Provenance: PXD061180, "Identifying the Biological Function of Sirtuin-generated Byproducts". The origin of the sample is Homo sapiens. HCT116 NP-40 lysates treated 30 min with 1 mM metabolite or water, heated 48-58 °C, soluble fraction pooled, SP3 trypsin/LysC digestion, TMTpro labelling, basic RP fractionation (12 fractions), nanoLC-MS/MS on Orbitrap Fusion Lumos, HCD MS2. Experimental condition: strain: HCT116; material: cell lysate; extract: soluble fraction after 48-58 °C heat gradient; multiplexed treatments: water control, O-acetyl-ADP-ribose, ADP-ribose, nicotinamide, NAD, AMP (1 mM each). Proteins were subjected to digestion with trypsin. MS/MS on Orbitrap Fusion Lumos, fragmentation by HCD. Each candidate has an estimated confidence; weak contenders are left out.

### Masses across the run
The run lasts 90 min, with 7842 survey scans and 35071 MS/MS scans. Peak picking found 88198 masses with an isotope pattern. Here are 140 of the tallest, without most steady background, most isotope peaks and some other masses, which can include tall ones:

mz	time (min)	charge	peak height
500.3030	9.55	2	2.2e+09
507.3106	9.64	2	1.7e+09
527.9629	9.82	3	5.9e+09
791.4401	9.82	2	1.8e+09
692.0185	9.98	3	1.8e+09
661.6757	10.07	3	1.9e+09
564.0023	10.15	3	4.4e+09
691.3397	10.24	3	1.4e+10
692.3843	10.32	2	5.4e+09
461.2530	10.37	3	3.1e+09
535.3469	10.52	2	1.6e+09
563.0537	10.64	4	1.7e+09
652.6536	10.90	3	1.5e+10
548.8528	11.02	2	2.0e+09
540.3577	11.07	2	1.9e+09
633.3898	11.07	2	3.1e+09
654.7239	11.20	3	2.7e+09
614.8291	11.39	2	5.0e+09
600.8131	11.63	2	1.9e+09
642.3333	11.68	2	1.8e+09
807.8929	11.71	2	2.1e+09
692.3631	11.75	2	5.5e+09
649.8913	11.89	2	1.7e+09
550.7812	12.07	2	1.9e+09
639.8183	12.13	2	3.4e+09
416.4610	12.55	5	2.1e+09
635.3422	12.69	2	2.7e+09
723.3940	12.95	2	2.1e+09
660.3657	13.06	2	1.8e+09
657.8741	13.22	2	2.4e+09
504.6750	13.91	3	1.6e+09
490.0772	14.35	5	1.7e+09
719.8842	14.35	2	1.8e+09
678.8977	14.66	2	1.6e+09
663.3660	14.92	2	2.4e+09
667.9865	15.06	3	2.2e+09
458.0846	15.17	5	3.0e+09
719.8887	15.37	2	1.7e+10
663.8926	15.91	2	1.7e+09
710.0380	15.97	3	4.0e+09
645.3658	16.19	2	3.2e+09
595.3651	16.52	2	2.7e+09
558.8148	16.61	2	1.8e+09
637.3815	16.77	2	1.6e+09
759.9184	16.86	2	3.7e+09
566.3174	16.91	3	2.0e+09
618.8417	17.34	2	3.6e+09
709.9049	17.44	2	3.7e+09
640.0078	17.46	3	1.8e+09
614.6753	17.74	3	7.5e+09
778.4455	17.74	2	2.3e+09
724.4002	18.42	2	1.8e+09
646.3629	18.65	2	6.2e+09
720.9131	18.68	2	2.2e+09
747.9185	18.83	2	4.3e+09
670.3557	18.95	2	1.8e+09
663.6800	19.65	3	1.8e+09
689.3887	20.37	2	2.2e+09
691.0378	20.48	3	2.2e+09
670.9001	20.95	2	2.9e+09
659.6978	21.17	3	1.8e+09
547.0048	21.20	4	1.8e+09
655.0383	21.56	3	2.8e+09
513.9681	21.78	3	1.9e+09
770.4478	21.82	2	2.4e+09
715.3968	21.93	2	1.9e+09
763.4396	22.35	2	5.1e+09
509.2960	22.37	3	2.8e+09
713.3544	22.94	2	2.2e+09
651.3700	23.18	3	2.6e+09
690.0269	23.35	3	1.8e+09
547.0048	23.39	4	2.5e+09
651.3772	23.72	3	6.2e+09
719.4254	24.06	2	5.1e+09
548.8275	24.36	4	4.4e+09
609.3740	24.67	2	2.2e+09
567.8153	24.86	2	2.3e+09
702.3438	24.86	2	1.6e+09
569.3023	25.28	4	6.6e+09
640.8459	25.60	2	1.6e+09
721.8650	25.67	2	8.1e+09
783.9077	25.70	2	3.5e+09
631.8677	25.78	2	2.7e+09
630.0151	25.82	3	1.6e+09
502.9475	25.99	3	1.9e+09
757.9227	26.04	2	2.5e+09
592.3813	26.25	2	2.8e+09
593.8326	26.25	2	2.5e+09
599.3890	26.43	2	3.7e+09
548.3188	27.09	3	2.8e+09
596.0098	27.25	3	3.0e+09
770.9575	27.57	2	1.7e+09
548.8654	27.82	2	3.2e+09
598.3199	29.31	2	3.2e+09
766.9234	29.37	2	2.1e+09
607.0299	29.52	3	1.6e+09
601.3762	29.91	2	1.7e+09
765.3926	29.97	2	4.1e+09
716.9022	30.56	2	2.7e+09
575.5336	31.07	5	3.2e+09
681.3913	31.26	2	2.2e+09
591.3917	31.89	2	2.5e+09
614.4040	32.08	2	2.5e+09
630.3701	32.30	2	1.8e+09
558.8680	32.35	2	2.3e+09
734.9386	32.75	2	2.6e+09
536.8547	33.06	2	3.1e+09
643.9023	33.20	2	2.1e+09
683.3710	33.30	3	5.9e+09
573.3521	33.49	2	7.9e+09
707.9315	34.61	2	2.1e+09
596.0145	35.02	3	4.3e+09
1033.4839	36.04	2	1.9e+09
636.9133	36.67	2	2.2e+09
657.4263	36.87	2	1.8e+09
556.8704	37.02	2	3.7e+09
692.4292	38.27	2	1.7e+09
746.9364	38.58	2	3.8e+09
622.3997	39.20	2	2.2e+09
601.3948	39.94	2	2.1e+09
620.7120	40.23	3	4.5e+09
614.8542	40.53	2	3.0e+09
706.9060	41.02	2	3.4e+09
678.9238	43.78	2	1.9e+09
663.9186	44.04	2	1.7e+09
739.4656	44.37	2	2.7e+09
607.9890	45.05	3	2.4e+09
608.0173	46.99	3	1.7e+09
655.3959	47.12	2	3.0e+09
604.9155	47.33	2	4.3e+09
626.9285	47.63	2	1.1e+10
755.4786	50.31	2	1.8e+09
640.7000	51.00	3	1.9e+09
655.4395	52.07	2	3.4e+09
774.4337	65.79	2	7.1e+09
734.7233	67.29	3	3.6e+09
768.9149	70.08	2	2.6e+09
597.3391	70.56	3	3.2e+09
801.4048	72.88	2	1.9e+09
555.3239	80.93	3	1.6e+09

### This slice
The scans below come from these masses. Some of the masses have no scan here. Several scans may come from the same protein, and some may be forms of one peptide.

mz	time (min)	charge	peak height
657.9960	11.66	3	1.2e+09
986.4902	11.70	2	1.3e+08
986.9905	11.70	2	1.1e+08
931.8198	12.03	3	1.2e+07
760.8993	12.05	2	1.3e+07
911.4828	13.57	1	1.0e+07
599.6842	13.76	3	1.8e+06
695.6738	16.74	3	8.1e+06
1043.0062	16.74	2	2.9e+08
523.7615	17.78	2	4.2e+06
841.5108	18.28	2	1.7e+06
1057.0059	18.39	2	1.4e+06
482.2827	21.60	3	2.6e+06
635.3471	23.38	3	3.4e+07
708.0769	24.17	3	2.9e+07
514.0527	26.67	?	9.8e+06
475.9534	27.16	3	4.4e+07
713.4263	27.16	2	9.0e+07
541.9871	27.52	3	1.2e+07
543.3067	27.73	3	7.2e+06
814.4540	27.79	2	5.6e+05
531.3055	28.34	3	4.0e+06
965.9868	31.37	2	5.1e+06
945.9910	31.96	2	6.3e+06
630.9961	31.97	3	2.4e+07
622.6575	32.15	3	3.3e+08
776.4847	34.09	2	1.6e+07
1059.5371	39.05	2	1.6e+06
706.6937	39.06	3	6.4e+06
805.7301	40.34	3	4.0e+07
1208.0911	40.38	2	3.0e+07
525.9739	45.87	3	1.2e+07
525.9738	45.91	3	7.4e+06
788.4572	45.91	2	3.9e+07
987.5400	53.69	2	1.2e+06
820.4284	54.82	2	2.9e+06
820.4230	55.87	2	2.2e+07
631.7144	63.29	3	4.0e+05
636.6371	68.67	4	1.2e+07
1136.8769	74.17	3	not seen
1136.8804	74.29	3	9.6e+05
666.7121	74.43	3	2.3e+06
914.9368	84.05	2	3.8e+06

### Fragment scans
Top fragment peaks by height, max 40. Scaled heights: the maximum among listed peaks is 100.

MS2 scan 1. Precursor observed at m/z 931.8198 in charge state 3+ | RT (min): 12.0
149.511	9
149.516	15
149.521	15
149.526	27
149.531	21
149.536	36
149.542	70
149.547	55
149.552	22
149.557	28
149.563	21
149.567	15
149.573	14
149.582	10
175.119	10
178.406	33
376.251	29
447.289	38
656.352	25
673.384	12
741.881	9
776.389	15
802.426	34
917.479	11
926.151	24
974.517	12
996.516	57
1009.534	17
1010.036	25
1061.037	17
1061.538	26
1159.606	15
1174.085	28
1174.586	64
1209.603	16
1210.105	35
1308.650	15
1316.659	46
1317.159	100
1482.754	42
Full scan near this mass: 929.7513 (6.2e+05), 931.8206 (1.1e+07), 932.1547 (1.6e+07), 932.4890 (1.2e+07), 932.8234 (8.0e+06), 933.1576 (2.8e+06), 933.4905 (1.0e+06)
Matches:
1) (+304.21)-AAPEEPQQRPPEAVAAAPAGTTSSR | 90%
Labelled peaks: y1 (175.119), b1 (376.251), b2 (447.289), b9^2 (656.352), b4 (673.384), y16^2 (741.881), y8 (776.389), b5 (802.426), prec-17^3 (926.151), y20^2 (996.516), b17^2 (1009.534), b17^2 iso1 (1010.036), y21^2 (1061.037), y21^2 iso1 (1061.538), y13 (1159.606), y23^2 (1174.085), y23^2 iso1 (1174.586), y24^2 (1209.603), y24^2 iso1 (1210.105), y16 (1482.754)

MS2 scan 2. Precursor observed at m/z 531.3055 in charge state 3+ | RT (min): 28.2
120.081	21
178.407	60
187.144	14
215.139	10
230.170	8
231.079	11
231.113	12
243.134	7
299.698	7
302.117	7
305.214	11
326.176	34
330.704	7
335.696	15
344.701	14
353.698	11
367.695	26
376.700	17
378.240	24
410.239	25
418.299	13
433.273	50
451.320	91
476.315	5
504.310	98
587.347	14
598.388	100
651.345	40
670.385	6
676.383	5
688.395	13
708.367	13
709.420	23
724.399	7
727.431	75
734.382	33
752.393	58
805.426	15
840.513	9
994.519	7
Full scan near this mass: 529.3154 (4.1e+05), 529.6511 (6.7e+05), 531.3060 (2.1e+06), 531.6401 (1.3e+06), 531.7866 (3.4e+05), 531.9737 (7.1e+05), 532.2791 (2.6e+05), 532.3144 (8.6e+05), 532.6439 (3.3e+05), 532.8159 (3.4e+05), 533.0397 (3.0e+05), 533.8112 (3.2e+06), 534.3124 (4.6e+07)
Matches:
1) (+304.21)-QAM(+15.99)TLEFK(+304.21) | 99%
Labelled peaks: immonium F (120.081), int. TL-28 (187.144), int. TL (215.139), int. LE (243.134), y2^2 (299.698), cleaved tag (305.214), b1 (433.273), y1 (451.320), a2 (476.315), b2 (504.310), b3-64 (587.347), y2 (598.388), b3 (651.345), b4-64 (688.395), y3-18 (709.420), a4 (724.399), y3 (727.431), b4-18 (734.382), b4 (752.393), y4 (840.513), b6 (994.519)

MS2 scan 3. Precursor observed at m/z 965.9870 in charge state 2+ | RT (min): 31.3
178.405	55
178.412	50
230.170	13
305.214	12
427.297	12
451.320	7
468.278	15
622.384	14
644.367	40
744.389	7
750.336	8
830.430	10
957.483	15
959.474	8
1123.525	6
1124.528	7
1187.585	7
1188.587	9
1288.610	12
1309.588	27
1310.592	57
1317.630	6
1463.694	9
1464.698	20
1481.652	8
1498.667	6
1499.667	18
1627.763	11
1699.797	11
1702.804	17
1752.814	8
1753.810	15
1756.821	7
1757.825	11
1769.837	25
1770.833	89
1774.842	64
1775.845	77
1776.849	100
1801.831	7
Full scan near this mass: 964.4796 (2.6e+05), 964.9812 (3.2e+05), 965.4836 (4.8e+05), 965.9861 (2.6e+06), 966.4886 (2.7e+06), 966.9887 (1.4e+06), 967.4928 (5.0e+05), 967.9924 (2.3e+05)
Matches:
1) (+304.21)-YFEVEEADGNK(+304.21) and a sodium ion in place of a proton (+21.982 Da), position not fixed by the fragments | 40%
Labelled peaks: cleaved tag (305.214), y1 (451.320), b1 (468.278), y3 (622.384), b3 (744.389), y5 (830.430), y6 (959.474), y8 (1187.585), y8 iso1 (1188.587), b8 (1309.588), y10 (1463.694)

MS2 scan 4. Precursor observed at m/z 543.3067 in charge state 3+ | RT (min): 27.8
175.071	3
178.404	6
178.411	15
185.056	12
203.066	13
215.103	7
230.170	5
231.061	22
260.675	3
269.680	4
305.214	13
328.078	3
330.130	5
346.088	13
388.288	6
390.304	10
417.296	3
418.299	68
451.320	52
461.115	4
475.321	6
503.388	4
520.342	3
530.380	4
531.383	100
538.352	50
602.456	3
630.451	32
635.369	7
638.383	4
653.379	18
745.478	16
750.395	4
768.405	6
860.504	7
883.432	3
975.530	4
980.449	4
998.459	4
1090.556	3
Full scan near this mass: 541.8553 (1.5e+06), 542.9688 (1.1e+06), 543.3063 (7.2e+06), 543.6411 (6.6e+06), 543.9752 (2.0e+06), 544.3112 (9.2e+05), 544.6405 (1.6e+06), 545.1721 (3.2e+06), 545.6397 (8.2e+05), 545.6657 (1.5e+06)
Matches:
1) (+304.21)-IIVDDDDSK(+304.21) | 99%
Labelled peaks: int. DS-28 (175.071), int. DS-18 (185.056), int. DS (203.066), int. VD (215.103), int. DD (231.061), y2-18^2 (260.675), y2^2 (269.680), cleaved tag (305.214), int. VDD (330.130), int. DDD (346.088), a1 (390.304), b1 (418.299), y1 (451.320), int. DDDD (461.115), a2 (503.388), y2-18 (520.342), b2 (531.383), y2 (538.352), a3 (602.456), b3 (630.451), y3-18 (635.369), y3 (653.379), b4 (745.478), y4-18 (750.395), y4 (768.405), b5 (860.504), y5 (883.432), b6 (975.530), y6-18 (980.449), y6 (998.459), b7 (1090.556)

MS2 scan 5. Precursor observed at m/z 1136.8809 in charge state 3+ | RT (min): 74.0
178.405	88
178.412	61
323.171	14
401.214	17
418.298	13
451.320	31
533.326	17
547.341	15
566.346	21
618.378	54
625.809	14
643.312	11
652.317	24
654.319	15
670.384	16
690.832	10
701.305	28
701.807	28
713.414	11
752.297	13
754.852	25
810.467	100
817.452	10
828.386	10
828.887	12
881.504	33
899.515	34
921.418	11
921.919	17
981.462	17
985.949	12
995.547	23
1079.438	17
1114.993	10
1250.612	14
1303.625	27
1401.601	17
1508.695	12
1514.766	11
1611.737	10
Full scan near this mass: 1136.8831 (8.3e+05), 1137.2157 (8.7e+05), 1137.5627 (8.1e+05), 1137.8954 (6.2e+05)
Matches:
1) (+304.21)-IDHFGFNDEEFGEQEESVNAPFDK(+304.21) | 99%
Labelled peaks: b1 (418.298), y1 (451.320), b2 (533.326), y2 (566.346), b8^2 (625.809), b3 (670.384), y3 (713.414), b10^2 (754.852), y4 (810.467), b4 (817.452), b11^2 (828.386), b11^2 iso1 (828.887), y5 (881.504), b13^2 (921.418), b13^2 iso1 (921.919), y6 (995.547), b8 (1250.612), b10 (1508.695)

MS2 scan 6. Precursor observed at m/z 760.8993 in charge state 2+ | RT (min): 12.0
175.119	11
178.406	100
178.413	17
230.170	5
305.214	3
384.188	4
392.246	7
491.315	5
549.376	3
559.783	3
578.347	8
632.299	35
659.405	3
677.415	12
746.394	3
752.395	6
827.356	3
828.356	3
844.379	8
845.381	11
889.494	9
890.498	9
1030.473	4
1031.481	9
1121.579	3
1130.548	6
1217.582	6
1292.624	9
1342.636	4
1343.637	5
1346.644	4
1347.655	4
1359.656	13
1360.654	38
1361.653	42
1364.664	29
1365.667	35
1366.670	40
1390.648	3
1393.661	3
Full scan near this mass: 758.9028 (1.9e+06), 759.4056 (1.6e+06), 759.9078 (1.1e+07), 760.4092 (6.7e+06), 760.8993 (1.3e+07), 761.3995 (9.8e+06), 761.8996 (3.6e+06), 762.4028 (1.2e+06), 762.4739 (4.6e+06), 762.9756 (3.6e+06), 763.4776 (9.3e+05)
Matches:
1) (+304.21)-SVSVPDSSGPER | 99%
Labelled peaks: y1 (175.119), cleaved tag (305.214), y3-17 (384.188), b1 (392.246), b2 (491.315), b3 (578.347), y6 (632.299), b4-18 (659.405), b4 (677.415), y8-17 (827.356), y8 (844.379), b6 (889.494), b6 iso1 (890.498), y10 (1030.473)

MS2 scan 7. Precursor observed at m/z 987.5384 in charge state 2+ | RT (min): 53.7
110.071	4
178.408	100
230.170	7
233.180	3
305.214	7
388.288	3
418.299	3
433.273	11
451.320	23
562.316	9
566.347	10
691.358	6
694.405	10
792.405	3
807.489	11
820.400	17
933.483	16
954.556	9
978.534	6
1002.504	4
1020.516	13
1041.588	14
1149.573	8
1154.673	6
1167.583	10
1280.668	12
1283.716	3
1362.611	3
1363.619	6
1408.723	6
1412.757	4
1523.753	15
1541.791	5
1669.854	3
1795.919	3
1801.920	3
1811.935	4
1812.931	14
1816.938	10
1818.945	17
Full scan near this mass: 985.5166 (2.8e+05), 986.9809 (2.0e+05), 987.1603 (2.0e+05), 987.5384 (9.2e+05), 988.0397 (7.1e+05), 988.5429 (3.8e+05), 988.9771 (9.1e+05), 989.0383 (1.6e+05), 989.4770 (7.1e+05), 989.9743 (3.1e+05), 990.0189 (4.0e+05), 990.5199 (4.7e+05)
Matches:
1) (+304.21)-QEEELSFLQDK(+304.21) | 99%
Labelled peaks: cleaved tag (305.214), b1 (433.273), y1 (451.320), b2 (562.316), y2 (566.347), b3 (691.358), y3 (694.405), a4 (792.405), y4 (807.489), b4 (820.400), b5 (933.483), y5 (954.556), prec-18^2 (978.534), b6-18 (1002.504), b6 (1020.516), y6 (1041.588), b7-18 (1149.573), y7 (1154.673), b7 (1167.583), b8 (1280.668), y8 (1283.716), b9 (1408.723), y9 (1412.757), b10 (1523.753), y10 (1541.791)

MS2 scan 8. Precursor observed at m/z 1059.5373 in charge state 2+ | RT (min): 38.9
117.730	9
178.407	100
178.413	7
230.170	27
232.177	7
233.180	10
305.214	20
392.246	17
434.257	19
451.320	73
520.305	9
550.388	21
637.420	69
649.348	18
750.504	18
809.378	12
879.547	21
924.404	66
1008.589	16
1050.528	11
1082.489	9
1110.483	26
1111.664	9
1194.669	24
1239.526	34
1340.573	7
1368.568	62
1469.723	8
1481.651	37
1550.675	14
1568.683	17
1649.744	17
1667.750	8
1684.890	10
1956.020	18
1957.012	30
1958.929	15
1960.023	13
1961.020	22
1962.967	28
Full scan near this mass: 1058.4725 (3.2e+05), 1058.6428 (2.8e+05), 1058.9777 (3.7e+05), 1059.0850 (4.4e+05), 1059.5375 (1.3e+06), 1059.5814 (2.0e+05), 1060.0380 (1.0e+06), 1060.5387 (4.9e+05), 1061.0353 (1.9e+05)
Matches:
1) (+304.21)-SQEC(+57.02)DWEEISVK(+304.21) | 99%
Labelled peaks: cleaved tag (305.214), b1 (392.246), y1 (451.320), b2 (520.305), y2 (550.388), y3 (637.420), b3 (649.348), y4 (750.504), b4 (809.378), y5 (879.547), b5 (924.404), y6 (1008.589), prec-18^2 (1050.528), a6 (1082.489), b6 (1110.483), y7 (1194.669), b7 (1239.526), a8 (1340.573), b8 (1368.568), y9 (1469.723), b9 (1481.651), b10-18 (1550.675), b10 (1568.683), b11-18 (1649.744), b11 (1667.750)

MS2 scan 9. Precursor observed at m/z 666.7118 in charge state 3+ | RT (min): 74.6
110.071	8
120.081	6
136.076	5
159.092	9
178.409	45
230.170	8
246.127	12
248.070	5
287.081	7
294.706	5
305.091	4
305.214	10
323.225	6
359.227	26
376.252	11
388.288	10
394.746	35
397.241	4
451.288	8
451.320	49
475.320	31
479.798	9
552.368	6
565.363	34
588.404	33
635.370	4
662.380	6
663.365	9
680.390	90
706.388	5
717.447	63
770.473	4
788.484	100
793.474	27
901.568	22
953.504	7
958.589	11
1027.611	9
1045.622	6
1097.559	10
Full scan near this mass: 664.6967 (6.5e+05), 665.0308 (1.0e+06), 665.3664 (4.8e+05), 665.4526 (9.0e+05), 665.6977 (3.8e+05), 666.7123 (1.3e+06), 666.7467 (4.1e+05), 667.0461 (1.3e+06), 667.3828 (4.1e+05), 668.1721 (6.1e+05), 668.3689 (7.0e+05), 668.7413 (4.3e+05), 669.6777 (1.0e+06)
Matches:
1) (+304.21)-AVLEALGSC(+57.02)LN(+0.98)NK(+304.21) | 95%
Labelled peaks: int. SC(+57.02) (248.070), int. GSC(+57.02)-18 (287.081), int. GSC(+57.02) (305.091), cleaved tag (305.214), b1 (376.252), y4^2 (397.241), y1 (451.320), b2 (475.320), y2 (565.363), b3 (588.404), y3-18 (662.380), y3-17 (663.365), y3 (680.390), b4 (717.447), b5-18 (770.473), b5 (788.484), y4 (793.474), b6 (901.568), y5 (953.504), b7 (958.589), b8-18 (1027.611), b8 (1045.622), y7 (1097.559)

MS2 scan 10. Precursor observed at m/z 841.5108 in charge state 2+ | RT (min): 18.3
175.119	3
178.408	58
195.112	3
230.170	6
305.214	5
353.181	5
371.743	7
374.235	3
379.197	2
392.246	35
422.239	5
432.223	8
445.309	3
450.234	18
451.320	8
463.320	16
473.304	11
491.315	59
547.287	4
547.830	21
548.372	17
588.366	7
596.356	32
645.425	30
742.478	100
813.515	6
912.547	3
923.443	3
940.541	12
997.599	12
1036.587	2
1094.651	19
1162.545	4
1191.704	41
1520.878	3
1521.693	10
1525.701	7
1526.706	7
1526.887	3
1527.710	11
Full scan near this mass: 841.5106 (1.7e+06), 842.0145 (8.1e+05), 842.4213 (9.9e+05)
Matches:
1) (+304.21)-VSPPPASPPPK(+304.21) | 75%
Labelled peaks: int. PP (195.112), cleaved tag (305.214), int. PPAS (353.181), int. SPPP (379.197), int. PPPAS (450.234), y1 (451.320), a2 (463.320), b2-18 (473.304), b2 (491.315), int. PPPASP (547.287), y8^2 (547.830), y2 (548.372), b3 (588.366), y9^2 (596.356), y3 (645.425), y4 (742.478), a7 (912.547), b7 (940.541), y7 (997.599), y8 (1094.651), y9 (1191.704)

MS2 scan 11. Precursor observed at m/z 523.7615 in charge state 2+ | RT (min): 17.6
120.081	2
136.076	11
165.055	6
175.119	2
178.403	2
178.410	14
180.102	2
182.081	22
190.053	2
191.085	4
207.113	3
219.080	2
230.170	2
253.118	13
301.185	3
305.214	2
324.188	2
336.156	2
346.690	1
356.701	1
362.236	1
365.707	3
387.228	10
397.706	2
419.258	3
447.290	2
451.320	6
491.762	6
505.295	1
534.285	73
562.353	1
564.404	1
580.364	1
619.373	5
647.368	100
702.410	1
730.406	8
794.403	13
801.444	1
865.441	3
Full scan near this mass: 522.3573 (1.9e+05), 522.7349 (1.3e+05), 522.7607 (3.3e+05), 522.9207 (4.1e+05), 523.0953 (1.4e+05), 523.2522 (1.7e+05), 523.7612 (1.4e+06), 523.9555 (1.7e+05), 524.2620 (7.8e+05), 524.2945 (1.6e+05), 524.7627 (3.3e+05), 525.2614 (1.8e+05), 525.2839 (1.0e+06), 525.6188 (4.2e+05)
Matches:
1) (+304.21)-GGDLM(+15.99)AY | 99%
Labelled peaks: immonium Y (136.076), y1 (182.081), int. M(+15.99)A-28 (191.085), int. M(+15.99)A (219.080), y2 (253.118), cleaved tag (305.214), y3-64 (336.156), b1 (362.236), b2 (419.258), prec-64^2 (491.762), b3 (534.285), a4 (619.373), b4 (647.368), b5-64 (730.406), b5 (794.403), b6-64 (801.444), b6 (865.441)

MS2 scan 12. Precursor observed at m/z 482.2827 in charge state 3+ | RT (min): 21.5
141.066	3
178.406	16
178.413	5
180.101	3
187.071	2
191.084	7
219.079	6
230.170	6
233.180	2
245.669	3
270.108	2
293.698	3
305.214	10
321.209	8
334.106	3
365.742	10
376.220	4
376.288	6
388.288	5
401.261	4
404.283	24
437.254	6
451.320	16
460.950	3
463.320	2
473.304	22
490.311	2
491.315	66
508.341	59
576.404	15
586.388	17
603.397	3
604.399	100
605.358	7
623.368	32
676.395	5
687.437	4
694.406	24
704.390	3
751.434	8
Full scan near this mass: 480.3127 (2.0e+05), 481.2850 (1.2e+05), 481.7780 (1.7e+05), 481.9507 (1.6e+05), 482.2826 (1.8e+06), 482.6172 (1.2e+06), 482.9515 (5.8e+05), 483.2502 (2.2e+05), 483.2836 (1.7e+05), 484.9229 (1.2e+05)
Matches:
1) (+304.21)-VSLM(+15.99)ADGK(+304.21) | 99%
Labelled peaks: int. AD (187.071), int. M(+15.99)A-28 (191.084), int. M(+15.99)A (219.079), cleaved tag (305.214), int. M(+15.99)AD (334.106), a1 (376.288), b1 (404.283), y1 (451.320), prec-64^3 (460.950), a2 (463.320), b2-18 (473.304), b2 (491.315), y2 (508.341), a3 (576.404), b3-18 (586.388), b3 (604.399), y3-18 (605.358), y3 (623.368), y4-18 (676.395), b4-64 (687.437), y4 (694.406), b4 (751.434)

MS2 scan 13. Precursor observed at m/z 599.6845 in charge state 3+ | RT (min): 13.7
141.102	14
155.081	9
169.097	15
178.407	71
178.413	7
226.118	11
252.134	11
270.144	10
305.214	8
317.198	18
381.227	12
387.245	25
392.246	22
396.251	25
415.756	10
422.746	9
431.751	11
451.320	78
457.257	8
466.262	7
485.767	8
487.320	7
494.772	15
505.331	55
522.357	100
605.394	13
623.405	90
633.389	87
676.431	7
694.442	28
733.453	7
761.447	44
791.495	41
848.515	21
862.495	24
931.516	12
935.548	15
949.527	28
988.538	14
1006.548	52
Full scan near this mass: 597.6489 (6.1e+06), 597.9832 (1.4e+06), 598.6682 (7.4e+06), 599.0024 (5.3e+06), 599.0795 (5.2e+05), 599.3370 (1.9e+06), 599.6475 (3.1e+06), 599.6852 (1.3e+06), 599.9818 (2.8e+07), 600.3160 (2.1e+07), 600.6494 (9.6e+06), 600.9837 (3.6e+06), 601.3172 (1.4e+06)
Matches:
1) (+304.21)-SLQQTSGPATAK(+304.21) | 99%
Labelled peaks: int. PA-28 (141.102), int. GP (155.081), int. PA (169.097), int. GPA (226.118), int. PAT-18 (252.134), int. PAT (270.144), cleaved tag (305.214), y5-18^2 (387.245), b1 (392.246), y5^2 (396.251), y6-18^2 (415.756), y1 (451.320), b2-18 (487.320), b2 (505.331), y2 (522.357), a3 (605.394), y3 (623.405), b3 (633.389), y4-18 (676.431), y4 (694.442), a4 (733.453), b4 (761.447), y5 (791.495), y6 (848.515), b5 (862.495), b6-18 (931.516), y7 (935.548), b6 (949.527), b7-18 (988.538), b7 (1006.548)

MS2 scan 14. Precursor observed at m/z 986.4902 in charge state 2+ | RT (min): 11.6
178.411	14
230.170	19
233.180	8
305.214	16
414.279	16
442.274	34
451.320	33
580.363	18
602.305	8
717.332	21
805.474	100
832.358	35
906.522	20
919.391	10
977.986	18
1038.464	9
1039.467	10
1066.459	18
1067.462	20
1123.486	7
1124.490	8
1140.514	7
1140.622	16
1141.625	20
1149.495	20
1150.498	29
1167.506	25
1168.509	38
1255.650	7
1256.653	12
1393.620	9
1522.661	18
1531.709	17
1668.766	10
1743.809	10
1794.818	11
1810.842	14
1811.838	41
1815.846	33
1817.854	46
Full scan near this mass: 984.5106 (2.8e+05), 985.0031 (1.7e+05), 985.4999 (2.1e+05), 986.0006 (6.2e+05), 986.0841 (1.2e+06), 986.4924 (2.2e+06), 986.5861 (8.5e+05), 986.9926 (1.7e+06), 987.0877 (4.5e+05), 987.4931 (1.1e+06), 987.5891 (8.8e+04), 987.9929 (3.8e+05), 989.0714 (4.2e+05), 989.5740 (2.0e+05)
Matches:
1) (+304.21)-HC(+57.02)DDSFTPQEK(+304.21) | 99%
Labelled peaks: cleaved tag (305.214), a1 (414.279), b1 (442.274), y1 (451.320), y2 (580.363), b2 (602.305), b3 (717.332), y4 (805.474), b4 (832.358), y5 (906.522), b5 (919.391), prec-17^2 (977.986), a6 (1038.464), a6 iso1 (1039.467), b6 (1066.459), b6 iso1 (1067.462), y7 (1140.622), y7 iso1 (1141.625), b7-18 (1149.495), b7 (1167.506), y8 (1255.650)

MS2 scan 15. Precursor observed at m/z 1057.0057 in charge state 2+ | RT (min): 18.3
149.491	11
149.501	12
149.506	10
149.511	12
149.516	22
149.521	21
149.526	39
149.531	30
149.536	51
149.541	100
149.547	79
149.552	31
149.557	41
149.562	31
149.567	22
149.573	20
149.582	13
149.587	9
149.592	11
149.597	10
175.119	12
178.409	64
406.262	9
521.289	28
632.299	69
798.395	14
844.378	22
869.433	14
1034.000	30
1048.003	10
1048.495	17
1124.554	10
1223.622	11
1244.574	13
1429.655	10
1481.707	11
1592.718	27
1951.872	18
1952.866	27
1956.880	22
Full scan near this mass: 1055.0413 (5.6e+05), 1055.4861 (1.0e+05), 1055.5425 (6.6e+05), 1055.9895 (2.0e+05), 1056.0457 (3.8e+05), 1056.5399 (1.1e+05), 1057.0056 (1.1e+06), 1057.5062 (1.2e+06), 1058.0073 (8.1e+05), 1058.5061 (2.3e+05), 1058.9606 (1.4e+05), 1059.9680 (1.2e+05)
Matches:
1) (+304.21)-TDYNASVS(+27.99)VPDSSGPER | 35%
2) (+304.21)-TDYNAS(+27.99)VSVPDSSGPER | 35%
The site of the modification is ambiguous.
Labelled peaks, assuming the first: y1 (175.119), b1 (406.262), b2 (521.289), y6 (632.299), b4 (798.395), y8 (844.378), b5 (869.433), prec-18^2 (1048.003), prec-17^2 (1048.495), y12 (1244.574), y14 (1429.655), b11 (1481.707), y15 (1592.718)

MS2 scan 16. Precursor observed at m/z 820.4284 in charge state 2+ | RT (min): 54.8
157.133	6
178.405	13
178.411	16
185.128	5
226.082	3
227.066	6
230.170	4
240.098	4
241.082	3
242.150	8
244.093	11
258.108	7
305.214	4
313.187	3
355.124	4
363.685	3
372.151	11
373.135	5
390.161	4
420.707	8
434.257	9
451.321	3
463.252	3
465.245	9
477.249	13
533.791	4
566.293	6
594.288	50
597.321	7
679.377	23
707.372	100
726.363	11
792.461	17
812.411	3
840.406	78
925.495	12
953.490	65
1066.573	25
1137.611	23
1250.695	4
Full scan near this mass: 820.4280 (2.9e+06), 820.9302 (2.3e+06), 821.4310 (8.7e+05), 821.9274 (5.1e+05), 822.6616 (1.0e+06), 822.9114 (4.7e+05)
Matches:
1) (+304.21)-EYENIIALQEN | 99%
Labelled peaks: int. IA-28 (157.133), int. IA (185.128), int. QE-18 (240.098), int. LQ (242.150), y2-18 (244.093), int. QE (258.108), cleaved tag (305.214), int. ALQ (313.187), y3-18 (372.151), y3-17 (373.135), y3 (390.161), b1 (434.257), b2 (597.321), b3 (726.363), a4 (812.411), b4 (840.406), a5 (925.495), b5 (953.490), b6 (1066.573), b7 (1137.611), b8 (1250.695)

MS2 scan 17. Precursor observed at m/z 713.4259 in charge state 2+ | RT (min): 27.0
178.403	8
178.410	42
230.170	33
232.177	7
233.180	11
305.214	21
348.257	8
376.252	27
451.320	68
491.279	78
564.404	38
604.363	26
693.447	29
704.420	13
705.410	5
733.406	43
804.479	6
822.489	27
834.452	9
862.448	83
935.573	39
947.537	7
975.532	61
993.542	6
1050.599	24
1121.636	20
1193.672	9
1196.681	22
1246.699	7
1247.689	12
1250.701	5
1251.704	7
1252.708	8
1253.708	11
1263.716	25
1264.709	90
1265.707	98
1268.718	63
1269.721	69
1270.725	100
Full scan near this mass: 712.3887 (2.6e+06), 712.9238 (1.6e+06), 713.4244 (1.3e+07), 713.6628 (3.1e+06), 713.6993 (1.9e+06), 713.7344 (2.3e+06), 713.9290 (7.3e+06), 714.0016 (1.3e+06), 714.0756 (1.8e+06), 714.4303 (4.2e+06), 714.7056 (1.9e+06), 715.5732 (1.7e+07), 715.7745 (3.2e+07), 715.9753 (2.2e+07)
Matches:
1) (+304.21)-ADIEEIK(+304.21) | 99%
Labelled peaks: cleaved tag (305.214), a1 (348.257), b1 (376.252), y1 (451.320), b2 (491.279), y2 (564.404), b3 (604.363), y3 (693.447), prec-18^2 (704.420), a4 (705.410), b4 (733.406), y4-18 (804.479), y4 (822.489), a5 (834.452), b5 (862.448), y5 (935.573), a6 (947.537), b6 (975.532), y6 (1050.599)

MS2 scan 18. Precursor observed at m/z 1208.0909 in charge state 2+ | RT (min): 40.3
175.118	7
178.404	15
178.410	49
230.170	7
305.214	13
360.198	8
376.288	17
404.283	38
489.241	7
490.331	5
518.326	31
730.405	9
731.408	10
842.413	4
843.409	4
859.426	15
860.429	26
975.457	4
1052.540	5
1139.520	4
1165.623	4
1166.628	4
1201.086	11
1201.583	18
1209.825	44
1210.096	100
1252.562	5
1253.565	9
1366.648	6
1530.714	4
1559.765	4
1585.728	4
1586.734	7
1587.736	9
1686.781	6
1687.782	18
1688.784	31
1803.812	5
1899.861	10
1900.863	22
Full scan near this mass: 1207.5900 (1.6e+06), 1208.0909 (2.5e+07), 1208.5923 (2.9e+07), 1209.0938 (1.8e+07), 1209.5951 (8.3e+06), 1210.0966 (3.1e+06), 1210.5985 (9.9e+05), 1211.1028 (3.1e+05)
Matches:
1) (+304.21)-VNPDTGYINYDQLEENAR | 90%
Labelled peaks: y1 (175.118), cleaved tag (305.214), y3 (360.198), a1 (376.288), b1 (404.283), y4 (489.241), a2 (490.331), b2 (518.326), b4 (730.405), y7 (859.426)

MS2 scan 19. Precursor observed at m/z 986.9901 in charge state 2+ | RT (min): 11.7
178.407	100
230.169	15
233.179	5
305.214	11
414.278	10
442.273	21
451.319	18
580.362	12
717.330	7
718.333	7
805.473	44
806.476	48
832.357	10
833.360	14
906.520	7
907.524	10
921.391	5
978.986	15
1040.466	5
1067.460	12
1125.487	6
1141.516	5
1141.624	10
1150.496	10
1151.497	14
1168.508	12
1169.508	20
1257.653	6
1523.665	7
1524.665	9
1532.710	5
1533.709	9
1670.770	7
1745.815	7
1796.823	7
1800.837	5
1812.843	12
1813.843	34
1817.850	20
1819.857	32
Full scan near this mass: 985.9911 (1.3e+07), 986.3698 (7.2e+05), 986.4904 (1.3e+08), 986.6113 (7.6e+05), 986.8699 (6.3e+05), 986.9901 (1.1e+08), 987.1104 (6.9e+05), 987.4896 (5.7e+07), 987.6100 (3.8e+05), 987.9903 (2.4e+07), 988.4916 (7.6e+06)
Matches:
1) (+304.21)-HC(+57.02)DDSFTPQEK(+304.21) selected as M+1 | 99%
Labelled peaks: cleaved tag (305.214), a1 (414.278), b1 (442.273), y1 (451.319), y2 (580.362), b3 (717.330), b3 iso1 (718.333), y4 (805.473), y4 iso1 (806.476), b4 (832.357), b4 iso1 (833.360), y5 (906.520), y5 iso1 (907.524)

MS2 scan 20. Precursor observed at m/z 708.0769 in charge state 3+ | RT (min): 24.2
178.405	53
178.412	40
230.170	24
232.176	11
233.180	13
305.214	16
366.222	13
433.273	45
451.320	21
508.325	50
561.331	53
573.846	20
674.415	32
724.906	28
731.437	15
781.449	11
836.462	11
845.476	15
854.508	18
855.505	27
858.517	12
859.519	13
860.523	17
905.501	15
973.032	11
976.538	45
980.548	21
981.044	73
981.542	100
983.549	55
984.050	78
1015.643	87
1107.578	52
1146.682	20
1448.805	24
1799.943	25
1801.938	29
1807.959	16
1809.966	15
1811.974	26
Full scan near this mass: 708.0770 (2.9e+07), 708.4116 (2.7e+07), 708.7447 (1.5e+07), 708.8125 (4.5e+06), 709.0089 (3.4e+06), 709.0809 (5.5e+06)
Matches: not identified

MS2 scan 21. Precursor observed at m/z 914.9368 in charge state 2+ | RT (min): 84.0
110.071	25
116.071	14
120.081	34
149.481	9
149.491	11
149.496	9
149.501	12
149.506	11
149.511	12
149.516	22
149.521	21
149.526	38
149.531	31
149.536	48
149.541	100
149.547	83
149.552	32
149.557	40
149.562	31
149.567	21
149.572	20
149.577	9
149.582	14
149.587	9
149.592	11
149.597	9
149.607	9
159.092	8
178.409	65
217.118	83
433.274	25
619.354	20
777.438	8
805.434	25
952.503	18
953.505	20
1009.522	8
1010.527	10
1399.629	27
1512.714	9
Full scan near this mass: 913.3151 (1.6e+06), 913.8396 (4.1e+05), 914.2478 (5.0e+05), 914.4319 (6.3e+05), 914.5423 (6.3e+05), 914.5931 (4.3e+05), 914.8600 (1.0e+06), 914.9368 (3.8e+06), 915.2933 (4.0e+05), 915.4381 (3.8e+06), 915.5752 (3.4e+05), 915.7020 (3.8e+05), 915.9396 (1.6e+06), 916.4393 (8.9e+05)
Matches:
1) (+304.21)-QWWFGGGC(+57.02)DLTPT | 99%
Labelled peaks: immonium F (120.081), immonium W (159.092), y2 (217.118), b1 (433.274), b2 (619.354), a3 (777.438), b3 (805.434), b4 (952.503), b4 iso1 (953.505), b5 (1009.522), b5 iso1 (1010.527)

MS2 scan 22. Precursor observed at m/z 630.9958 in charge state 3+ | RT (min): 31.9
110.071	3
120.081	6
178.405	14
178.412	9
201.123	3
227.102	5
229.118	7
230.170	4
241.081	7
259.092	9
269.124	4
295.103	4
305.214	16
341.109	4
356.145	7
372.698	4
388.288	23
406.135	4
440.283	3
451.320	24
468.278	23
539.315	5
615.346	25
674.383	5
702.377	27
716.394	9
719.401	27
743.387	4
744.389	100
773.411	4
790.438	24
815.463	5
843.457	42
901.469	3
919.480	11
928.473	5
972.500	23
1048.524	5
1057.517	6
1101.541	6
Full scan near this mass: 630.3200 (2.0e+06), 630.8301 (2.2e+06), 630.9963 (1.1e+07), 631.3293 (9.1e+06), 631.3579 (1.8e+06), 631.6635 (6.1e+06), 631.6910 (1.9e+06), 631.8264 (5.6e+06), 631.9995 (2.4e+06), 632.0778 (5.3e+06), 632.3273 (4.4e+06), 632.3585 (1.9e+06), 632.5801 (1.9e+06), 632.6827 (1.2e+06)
Matches:
1) (+304.21)-YFEVEEAD(-18.01)GNK(+304.21) | 85%
Labelled peaks: immonium F (120.081), int. EV-28 (201.123), int. EV (229.118), int. EE-18 (241.081), int. EE (259.092), cleaved tag (305.214), a1 (440.283), y1 (451.320), b1 (468.278), b2 (615.346), y4-17 (702.377), a3 (716.394), y4 (719.401), b3 (744.389), y5-17 (773.411), y5 (790.438), a4 (815.463), b4 (843.457), y6-18 (901.469), y6 (919.480), b5 (972.500), y7 (1048.524), b6 (1101.541)

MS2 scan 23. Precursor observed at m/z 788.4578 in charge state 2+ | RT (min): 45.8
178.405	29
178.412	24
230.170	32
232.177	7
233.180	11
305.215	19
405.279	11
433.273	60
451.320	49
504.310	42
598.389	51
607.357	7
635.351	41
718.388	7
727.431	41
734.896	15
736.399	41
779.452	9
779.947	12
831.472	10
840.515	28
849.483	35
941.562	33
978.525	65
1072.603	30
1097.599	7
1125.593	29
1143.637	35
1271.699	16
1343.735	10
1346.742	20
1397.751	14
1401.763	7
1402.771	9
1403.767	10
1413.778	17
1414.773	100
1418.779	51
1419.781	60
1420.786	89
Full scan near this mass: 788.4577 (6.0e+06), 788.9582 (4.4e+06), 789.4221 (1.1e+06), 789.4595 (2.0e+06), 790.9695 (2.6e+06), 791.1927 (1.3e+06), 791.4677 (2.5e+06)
Relative to scan 2, the neutral mass is about 15.99 Da lighter. The peaks in common include scan 2's b1, b2, y1, y2, y3 and y4. Shifted by that mass: scan 2's b3 to 635.351, b4 to 736.399, b6 to 978.525.
Matches:
1) (+304.21)-QAMTLEFK(+304.21) | 99%
Labelled peaks: cleaved tag (305.215), a1 (405.279), b1 (433.273), y1 (451.320), b2 (504.310), y2 (598.389), a3 (607.357), b3 (635.351), b4-18 (718.388), y3 (727.431), b4 (736.399), prec-18^2 (779.452), prec-17^2 (779.947), b5-18 (831.472), y4 (840.515), b5 (849.483), y5 (941.562), b6 (978.525), y6 (1072.603), a7 (1097.599), b7 (1125.593), y7 (1143.637)

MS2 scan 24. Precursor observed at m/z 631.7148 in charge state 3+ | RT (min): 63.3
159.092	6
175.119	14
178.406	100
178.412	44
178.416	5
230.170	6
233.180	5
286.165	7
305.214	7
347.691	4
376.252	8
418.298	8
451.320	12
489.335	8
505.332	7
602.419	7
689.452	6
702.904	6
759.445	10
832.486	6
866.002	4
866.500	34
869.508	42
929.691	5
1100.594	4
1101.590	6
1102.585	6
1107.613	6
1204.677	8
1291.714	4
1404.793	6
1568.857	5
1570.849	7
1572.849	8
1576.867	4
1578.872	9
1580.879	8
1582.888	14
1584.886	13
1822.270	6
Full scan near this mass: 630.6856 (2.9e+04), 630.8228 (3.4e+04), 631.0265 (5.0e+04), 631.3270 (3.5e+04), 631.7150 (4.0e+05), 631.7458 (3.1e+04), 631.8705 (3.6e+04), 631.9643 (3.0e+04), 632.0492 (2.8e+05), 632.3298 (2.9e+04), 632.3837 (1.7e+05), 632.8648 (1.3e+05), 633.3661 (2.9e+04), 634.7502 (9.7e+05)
Matches: no peptide assigned

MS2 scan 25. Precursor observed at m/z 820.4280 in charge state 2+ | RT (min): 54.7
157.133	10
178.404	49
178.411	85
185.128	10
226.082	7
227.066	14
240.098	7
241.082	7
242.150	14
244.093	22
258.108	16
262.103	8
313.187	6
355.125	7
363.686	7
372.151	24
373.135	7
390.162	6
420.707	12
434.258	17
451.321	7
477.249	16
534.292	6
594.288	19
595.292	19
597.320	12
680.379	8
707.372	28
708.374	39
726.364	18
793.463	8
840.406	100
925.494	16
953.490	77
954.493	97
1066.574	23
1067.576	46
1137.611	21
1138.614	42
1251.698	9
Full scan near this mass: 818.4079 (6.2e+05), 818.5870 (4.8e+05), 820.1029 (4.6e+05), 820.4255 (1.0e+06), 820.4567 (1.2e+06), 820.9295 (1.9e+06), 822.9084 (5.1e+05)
Same precursor as scan 16 and at about the same time. The peaks in common include that scan's b1, b2, b3, b4, b5, b6, b7 and y3.
Matches:
1) (+304.21)-EYENIIALQEN | 99%
Labelled peaks: y2-18 (244.093), y2 (262.103), int. ALQ (313.187), y3-18 (372.151), y3-17 (373.135), y3 (390.162), b1 (434.258), b2 (597.320), b3 (726.364), b4 (840.406), a5 (925.494), b5 (953.490), b6 (1066.574), b7 (1137.611)

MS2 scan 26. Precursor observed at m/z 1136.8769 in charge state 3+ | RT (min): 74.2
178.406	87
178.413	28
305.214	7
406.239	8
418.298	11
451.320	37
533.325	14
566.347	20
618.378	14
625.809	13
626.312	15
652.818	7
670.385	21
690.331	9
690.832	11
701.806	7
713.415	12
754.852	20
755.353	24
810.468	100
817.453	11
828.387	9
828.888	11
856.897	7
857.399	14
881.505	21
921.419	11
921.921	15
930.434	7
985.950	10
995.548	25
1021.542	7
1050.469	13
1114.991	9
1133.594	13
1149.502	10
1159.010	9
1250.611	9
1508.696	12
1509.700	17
The same precursor as scan 5 and at about the same time. Shared peaks include that scan's b11^2, b13^2, y1, y2, y3, y4, y5 and y6.
Matches:
1) (+304.21)-IDHFGFNDEEFGEQEESVNAPFDK(+304.21) | 99%
Labelled peaks: cleaved tag (305.214), b1 (418.298), y1 (451.320), b2 (533.325), y2 (566.347), b8^2 (625.809), b8^2 iso1 (626.312), b3 (670.385), b9^2 (690.331), b9^2 iso1 (690.832), y3 (713.415), b10^2 (754.852), b10^2 iso1 (755.353), y4 (810.468), b4 (817.453), b11^2 (828.387), b11^2 iso1 (828.888), b12^2 (856.897), b12^2 iso1 (857.399), y5 (881.505), b13^2 (921.419), b13^2 iso1 (921.921), y6 (995.548), b6 (1021.542), b17-17^2 (1149.502), b8 (1250.611), b10 (1508.696), b10 iso1 (1509.700)

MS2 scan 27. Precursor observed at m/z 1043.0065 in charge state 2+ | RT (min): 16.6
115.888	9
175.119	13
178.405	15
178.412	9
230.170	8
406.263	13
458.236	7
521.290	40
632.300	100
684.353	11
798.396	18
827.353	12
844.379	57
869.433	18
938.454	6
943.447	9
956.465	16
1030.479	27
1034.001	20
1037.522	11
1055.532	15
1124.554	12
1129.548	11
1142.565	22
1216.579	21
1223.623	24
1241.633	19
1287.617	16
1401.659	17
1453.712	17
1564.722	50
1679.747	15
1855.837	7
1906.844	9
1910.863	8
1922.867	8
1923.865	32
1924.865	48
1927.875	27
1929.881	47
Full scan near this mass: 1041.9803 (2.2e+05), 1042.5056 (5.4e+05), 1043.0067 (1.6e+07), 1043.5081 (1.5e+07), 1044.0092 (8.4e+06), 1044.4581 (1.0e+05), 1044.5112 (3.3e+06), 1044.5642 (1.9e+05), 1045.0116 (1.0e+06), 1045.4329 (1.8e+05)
Compared with scan 6, the neutral mass is about 564.21 Da heavier. Shared peaks include scan 6's y1, y6, y8 and y10. Shifted by that mass: scan 6's b1 to 956.465 (b6 here), b2 to 1055.532 (b7 here), b3 to 1142.565 (b8 here), b4 to 1241.633 (b9 here), b6 to 1453.712 (b11 here).
Matches:
1) (+304.21)-TDYNASVSVPDSSGPER | 99%
Labelled peaks: y1 (175.119), b1 (406.263), y4 (458.236), b2 (521.290), y6 (632.300), b3 (684.353), b4 (798.396), y8-17 (827.353), y8 (844.379), b5 (869.433), b6-18 (938.454), y9 (943.447), b6 (956.465), y10 (1030.479), prec-18^2 (1034.001), b7-18 (1037.522), b7 (1055.532), b8-18 (1124.554), y11 (1129.548), b8 (1142.565), y12 (1216.579), b9-18 (1223.623), b9 (1241.633), y13 (1287.617), y14 (1401.659), b11 (1453.712), y15 (1564.722), y16 (1679.747)

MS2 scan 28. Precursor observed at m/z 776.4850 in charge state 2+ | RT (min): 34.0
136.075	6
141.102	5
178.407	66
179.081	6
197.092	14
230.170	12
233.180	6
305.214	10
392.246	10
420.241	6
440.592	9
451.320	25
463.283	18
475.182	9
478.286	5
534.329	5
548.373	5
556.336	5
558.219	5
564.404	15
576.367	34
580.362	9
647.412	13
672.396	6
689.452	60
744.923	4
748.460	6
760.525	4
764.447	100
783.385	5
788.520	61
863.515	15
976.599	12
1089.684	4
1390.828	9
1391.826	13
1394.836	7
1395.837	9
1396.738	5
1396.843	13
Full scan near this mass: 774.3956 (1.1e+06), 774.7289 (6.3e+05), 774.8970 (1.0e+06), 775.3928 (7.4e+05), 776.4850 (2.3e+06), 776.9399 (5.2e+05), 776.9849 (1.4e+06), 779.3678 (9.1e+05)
Matches:
1) (+304.21)-SAILVPSEK(+304.21) | 99%
Labelled peaks: cleaved tag (305.214), b1 (392.246), y1 (451.320), b2 (463.283), a3 (548.373), b3 (576.367), y2 (580.362), b4 (689.452), a5 (760.525), y4 (764.447), b5 (788.520), y5 (863.515), y6 (976.599), y7 (1089.684)

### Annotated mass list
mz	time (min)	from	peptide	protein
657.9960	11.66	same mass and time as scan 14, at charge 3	(+304.21)-HC(+57.02)DDSFTPQEK(+304.21)	CPOX
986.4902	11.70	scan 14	(+304.21)-HC(+57.02)DDSFTPQEK(+304.21)	CPOX
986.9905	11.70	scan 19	(+304.21)-HC(+57.02)DDSFTPQEK(+304.21) selected as M+1	CPOX
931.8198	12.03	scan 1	(+304.21)-AAPEEPQQRPPEAVAAAPAGTTSSR	ZFP91
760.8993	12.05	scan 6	(+304.21)-SVSVPDSSGPER	HNRNPK
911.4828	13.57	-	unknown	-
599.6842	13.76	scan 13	(+304.21)-SLQQTSGPATAK(+304.21)	MAP2
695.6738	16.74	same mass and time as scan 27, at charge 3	(+304.21)-TDYNASVSVPDSSGPER	HNRNPK
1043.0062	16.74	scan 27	(+304.21)-TDYNASVSVPDSSGPER	HNRNPK
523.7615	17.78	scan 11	(+304.21)-GGDLM(+15.99)AY	HNRNPK
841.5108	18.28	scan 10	(+304.21)-VSPPPASPPPK(+304.21) (uncertain)	-
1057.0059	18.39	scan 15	(+304.21)-TDYNASVS(+27.99)VPDSSGPER (only a guess)	HNRNPK, if the peptide is right
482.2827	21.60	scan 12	(+304.21)-VSLM(+15.99)ADGK(+304.21)	ZFP91
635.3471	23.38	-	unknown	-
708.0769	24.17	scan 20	unknown	-
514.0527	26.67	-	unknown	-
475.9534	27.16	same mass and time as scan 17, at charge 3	(+304.21)-ADIEEIK(+304.21)	NUCB2
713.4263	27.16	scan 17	(+304.21)-ADIEEIK(+304.21)	NUCB2
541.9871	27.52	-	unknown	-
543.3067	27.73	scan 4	(+304.21)-IIVDDDDSK(+304.21)	SPG21
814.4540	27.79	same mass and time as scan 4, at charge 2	(+304.21)-IIVDDDDSK(+304.21)	SPG21
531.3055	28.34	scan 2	(+304.21)-QAM(+15.99)TLEFK(+304.21)	SHMT1
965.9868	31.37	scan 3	(+304.21)-YFEVEEADGNK(+304.21) plus a sodium ion in place of a proton (+21.982 Da), site not determined (only a guess)	CPOX, if the peptide is right
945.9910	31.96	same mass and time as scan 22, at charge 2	(+304.21)-YFEVEEAD(-18.01)GNK(+304.21)	CPOX
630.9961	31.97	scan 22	(+304.21)-YFEVEEAD(-18.01)GNK(+304.21)	CPOX
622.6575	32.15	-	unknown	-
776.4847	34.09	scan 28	(+304.21)-SAILVPSEK(+304.21)	MAP2
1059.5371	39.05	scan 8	(+304.21)-SQEC(+57.02)DWEEISVK(+304.21)	PPL
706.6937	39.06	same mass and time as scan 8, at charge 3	(+304.21)-SQEC(+57.02)DWEEISVK(+304.21)	PPL
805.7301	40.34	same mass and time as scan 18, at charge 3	(+304.21)-VNPDTGYINYDQLEENAR	SHMT1
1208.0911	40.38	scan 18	(+304.21)-VNPDTGYINYDQLEENAR	SHMT1
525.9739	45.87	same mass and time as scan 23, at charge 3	(+304.21)-QAMTLEFK(+304.21)	SHMT1
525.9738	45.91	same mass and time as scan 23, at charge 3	(+304.21)-QAMTLEFK(+304.21)	SHMT1
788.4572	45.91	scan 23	(+304.21)-QAMTLEFK(+304.21)	SHMT1
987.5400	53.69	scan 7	(+304.21)-QEEELSFLQDK(+304.21)	PPL
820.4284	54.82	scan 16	(+304.21)-EYENIIALQEN	NUCB2
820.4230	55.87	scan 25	(+304.21)-EYENIIALQEN	NUCB2
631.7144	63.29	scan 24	unknown	-
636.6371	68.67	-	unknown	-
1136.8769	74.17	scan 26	(+304.21)-IDHFGFNDEEFGEQEESVNAPFDK(+304.21)	PPP6R1
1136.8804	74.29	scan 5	(+304.21)-IDHFGFNDEEFGEQEESVNAPFDK(+304.21)	PPP6R1
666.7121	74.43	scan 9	(+304.21)-AVLEALGSC(+57.02)LN(+0.98)NK(+304.21)	SHMT1
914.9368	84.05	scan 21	(+304.21)-QWWFGGGC(+57.02)DLTPT	CPOX

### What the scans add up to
- Scans 1 and 12: 2 peptides of E3 ubiquitin-protein ligase ZFP91 (ZFP91, Q96JP5). These scans cover residues 24-48 and 526-533 of its 570 residues.
- Scans 2, 9, 18 and 23: 3 peptides of Serine hydroxymethyltransferase, cytosolic (SHMT1, P34896). These scans cover residues 60-72, 174-191 and 318-325 of its 483 residues.
- Scans 6, 11 and 27: 3 peptides of Heterogeneous nuclear ribonucleoprotein K (HNRNPK, P61978). These scans cover residues 70-86 and 317-323 of its 463 residues. Scan 15 may belong here too.
- Scans 7 and 8: 2 peptides of Periplakin (PPL, O60437). These scans cover residues 1087-1097 and 1690-1701 of its 1756 residues.
- Scans 13 and 28: 2 peptides of Microtubule-associated protein 2 (MAP2, P11137). These scans cover residues 352-363 and 1634-1642 of its 1827 residues.
- Scans 14, 19, 21 and 22: 3 peptides of Oxygen-dependent coproporphyrinogen-III oxidase, mitochondrial (CPOX, P36551). These scans cover residues 263-286 and 372-382 of its 454 residues. Scan 3 may belong here too.
- Scans 16, 17 and 25: 2 peptides of Nucleobindin-2 (NUCB2, P80303). These scans cover residues 78-84 and 349-359 of its 420 residues.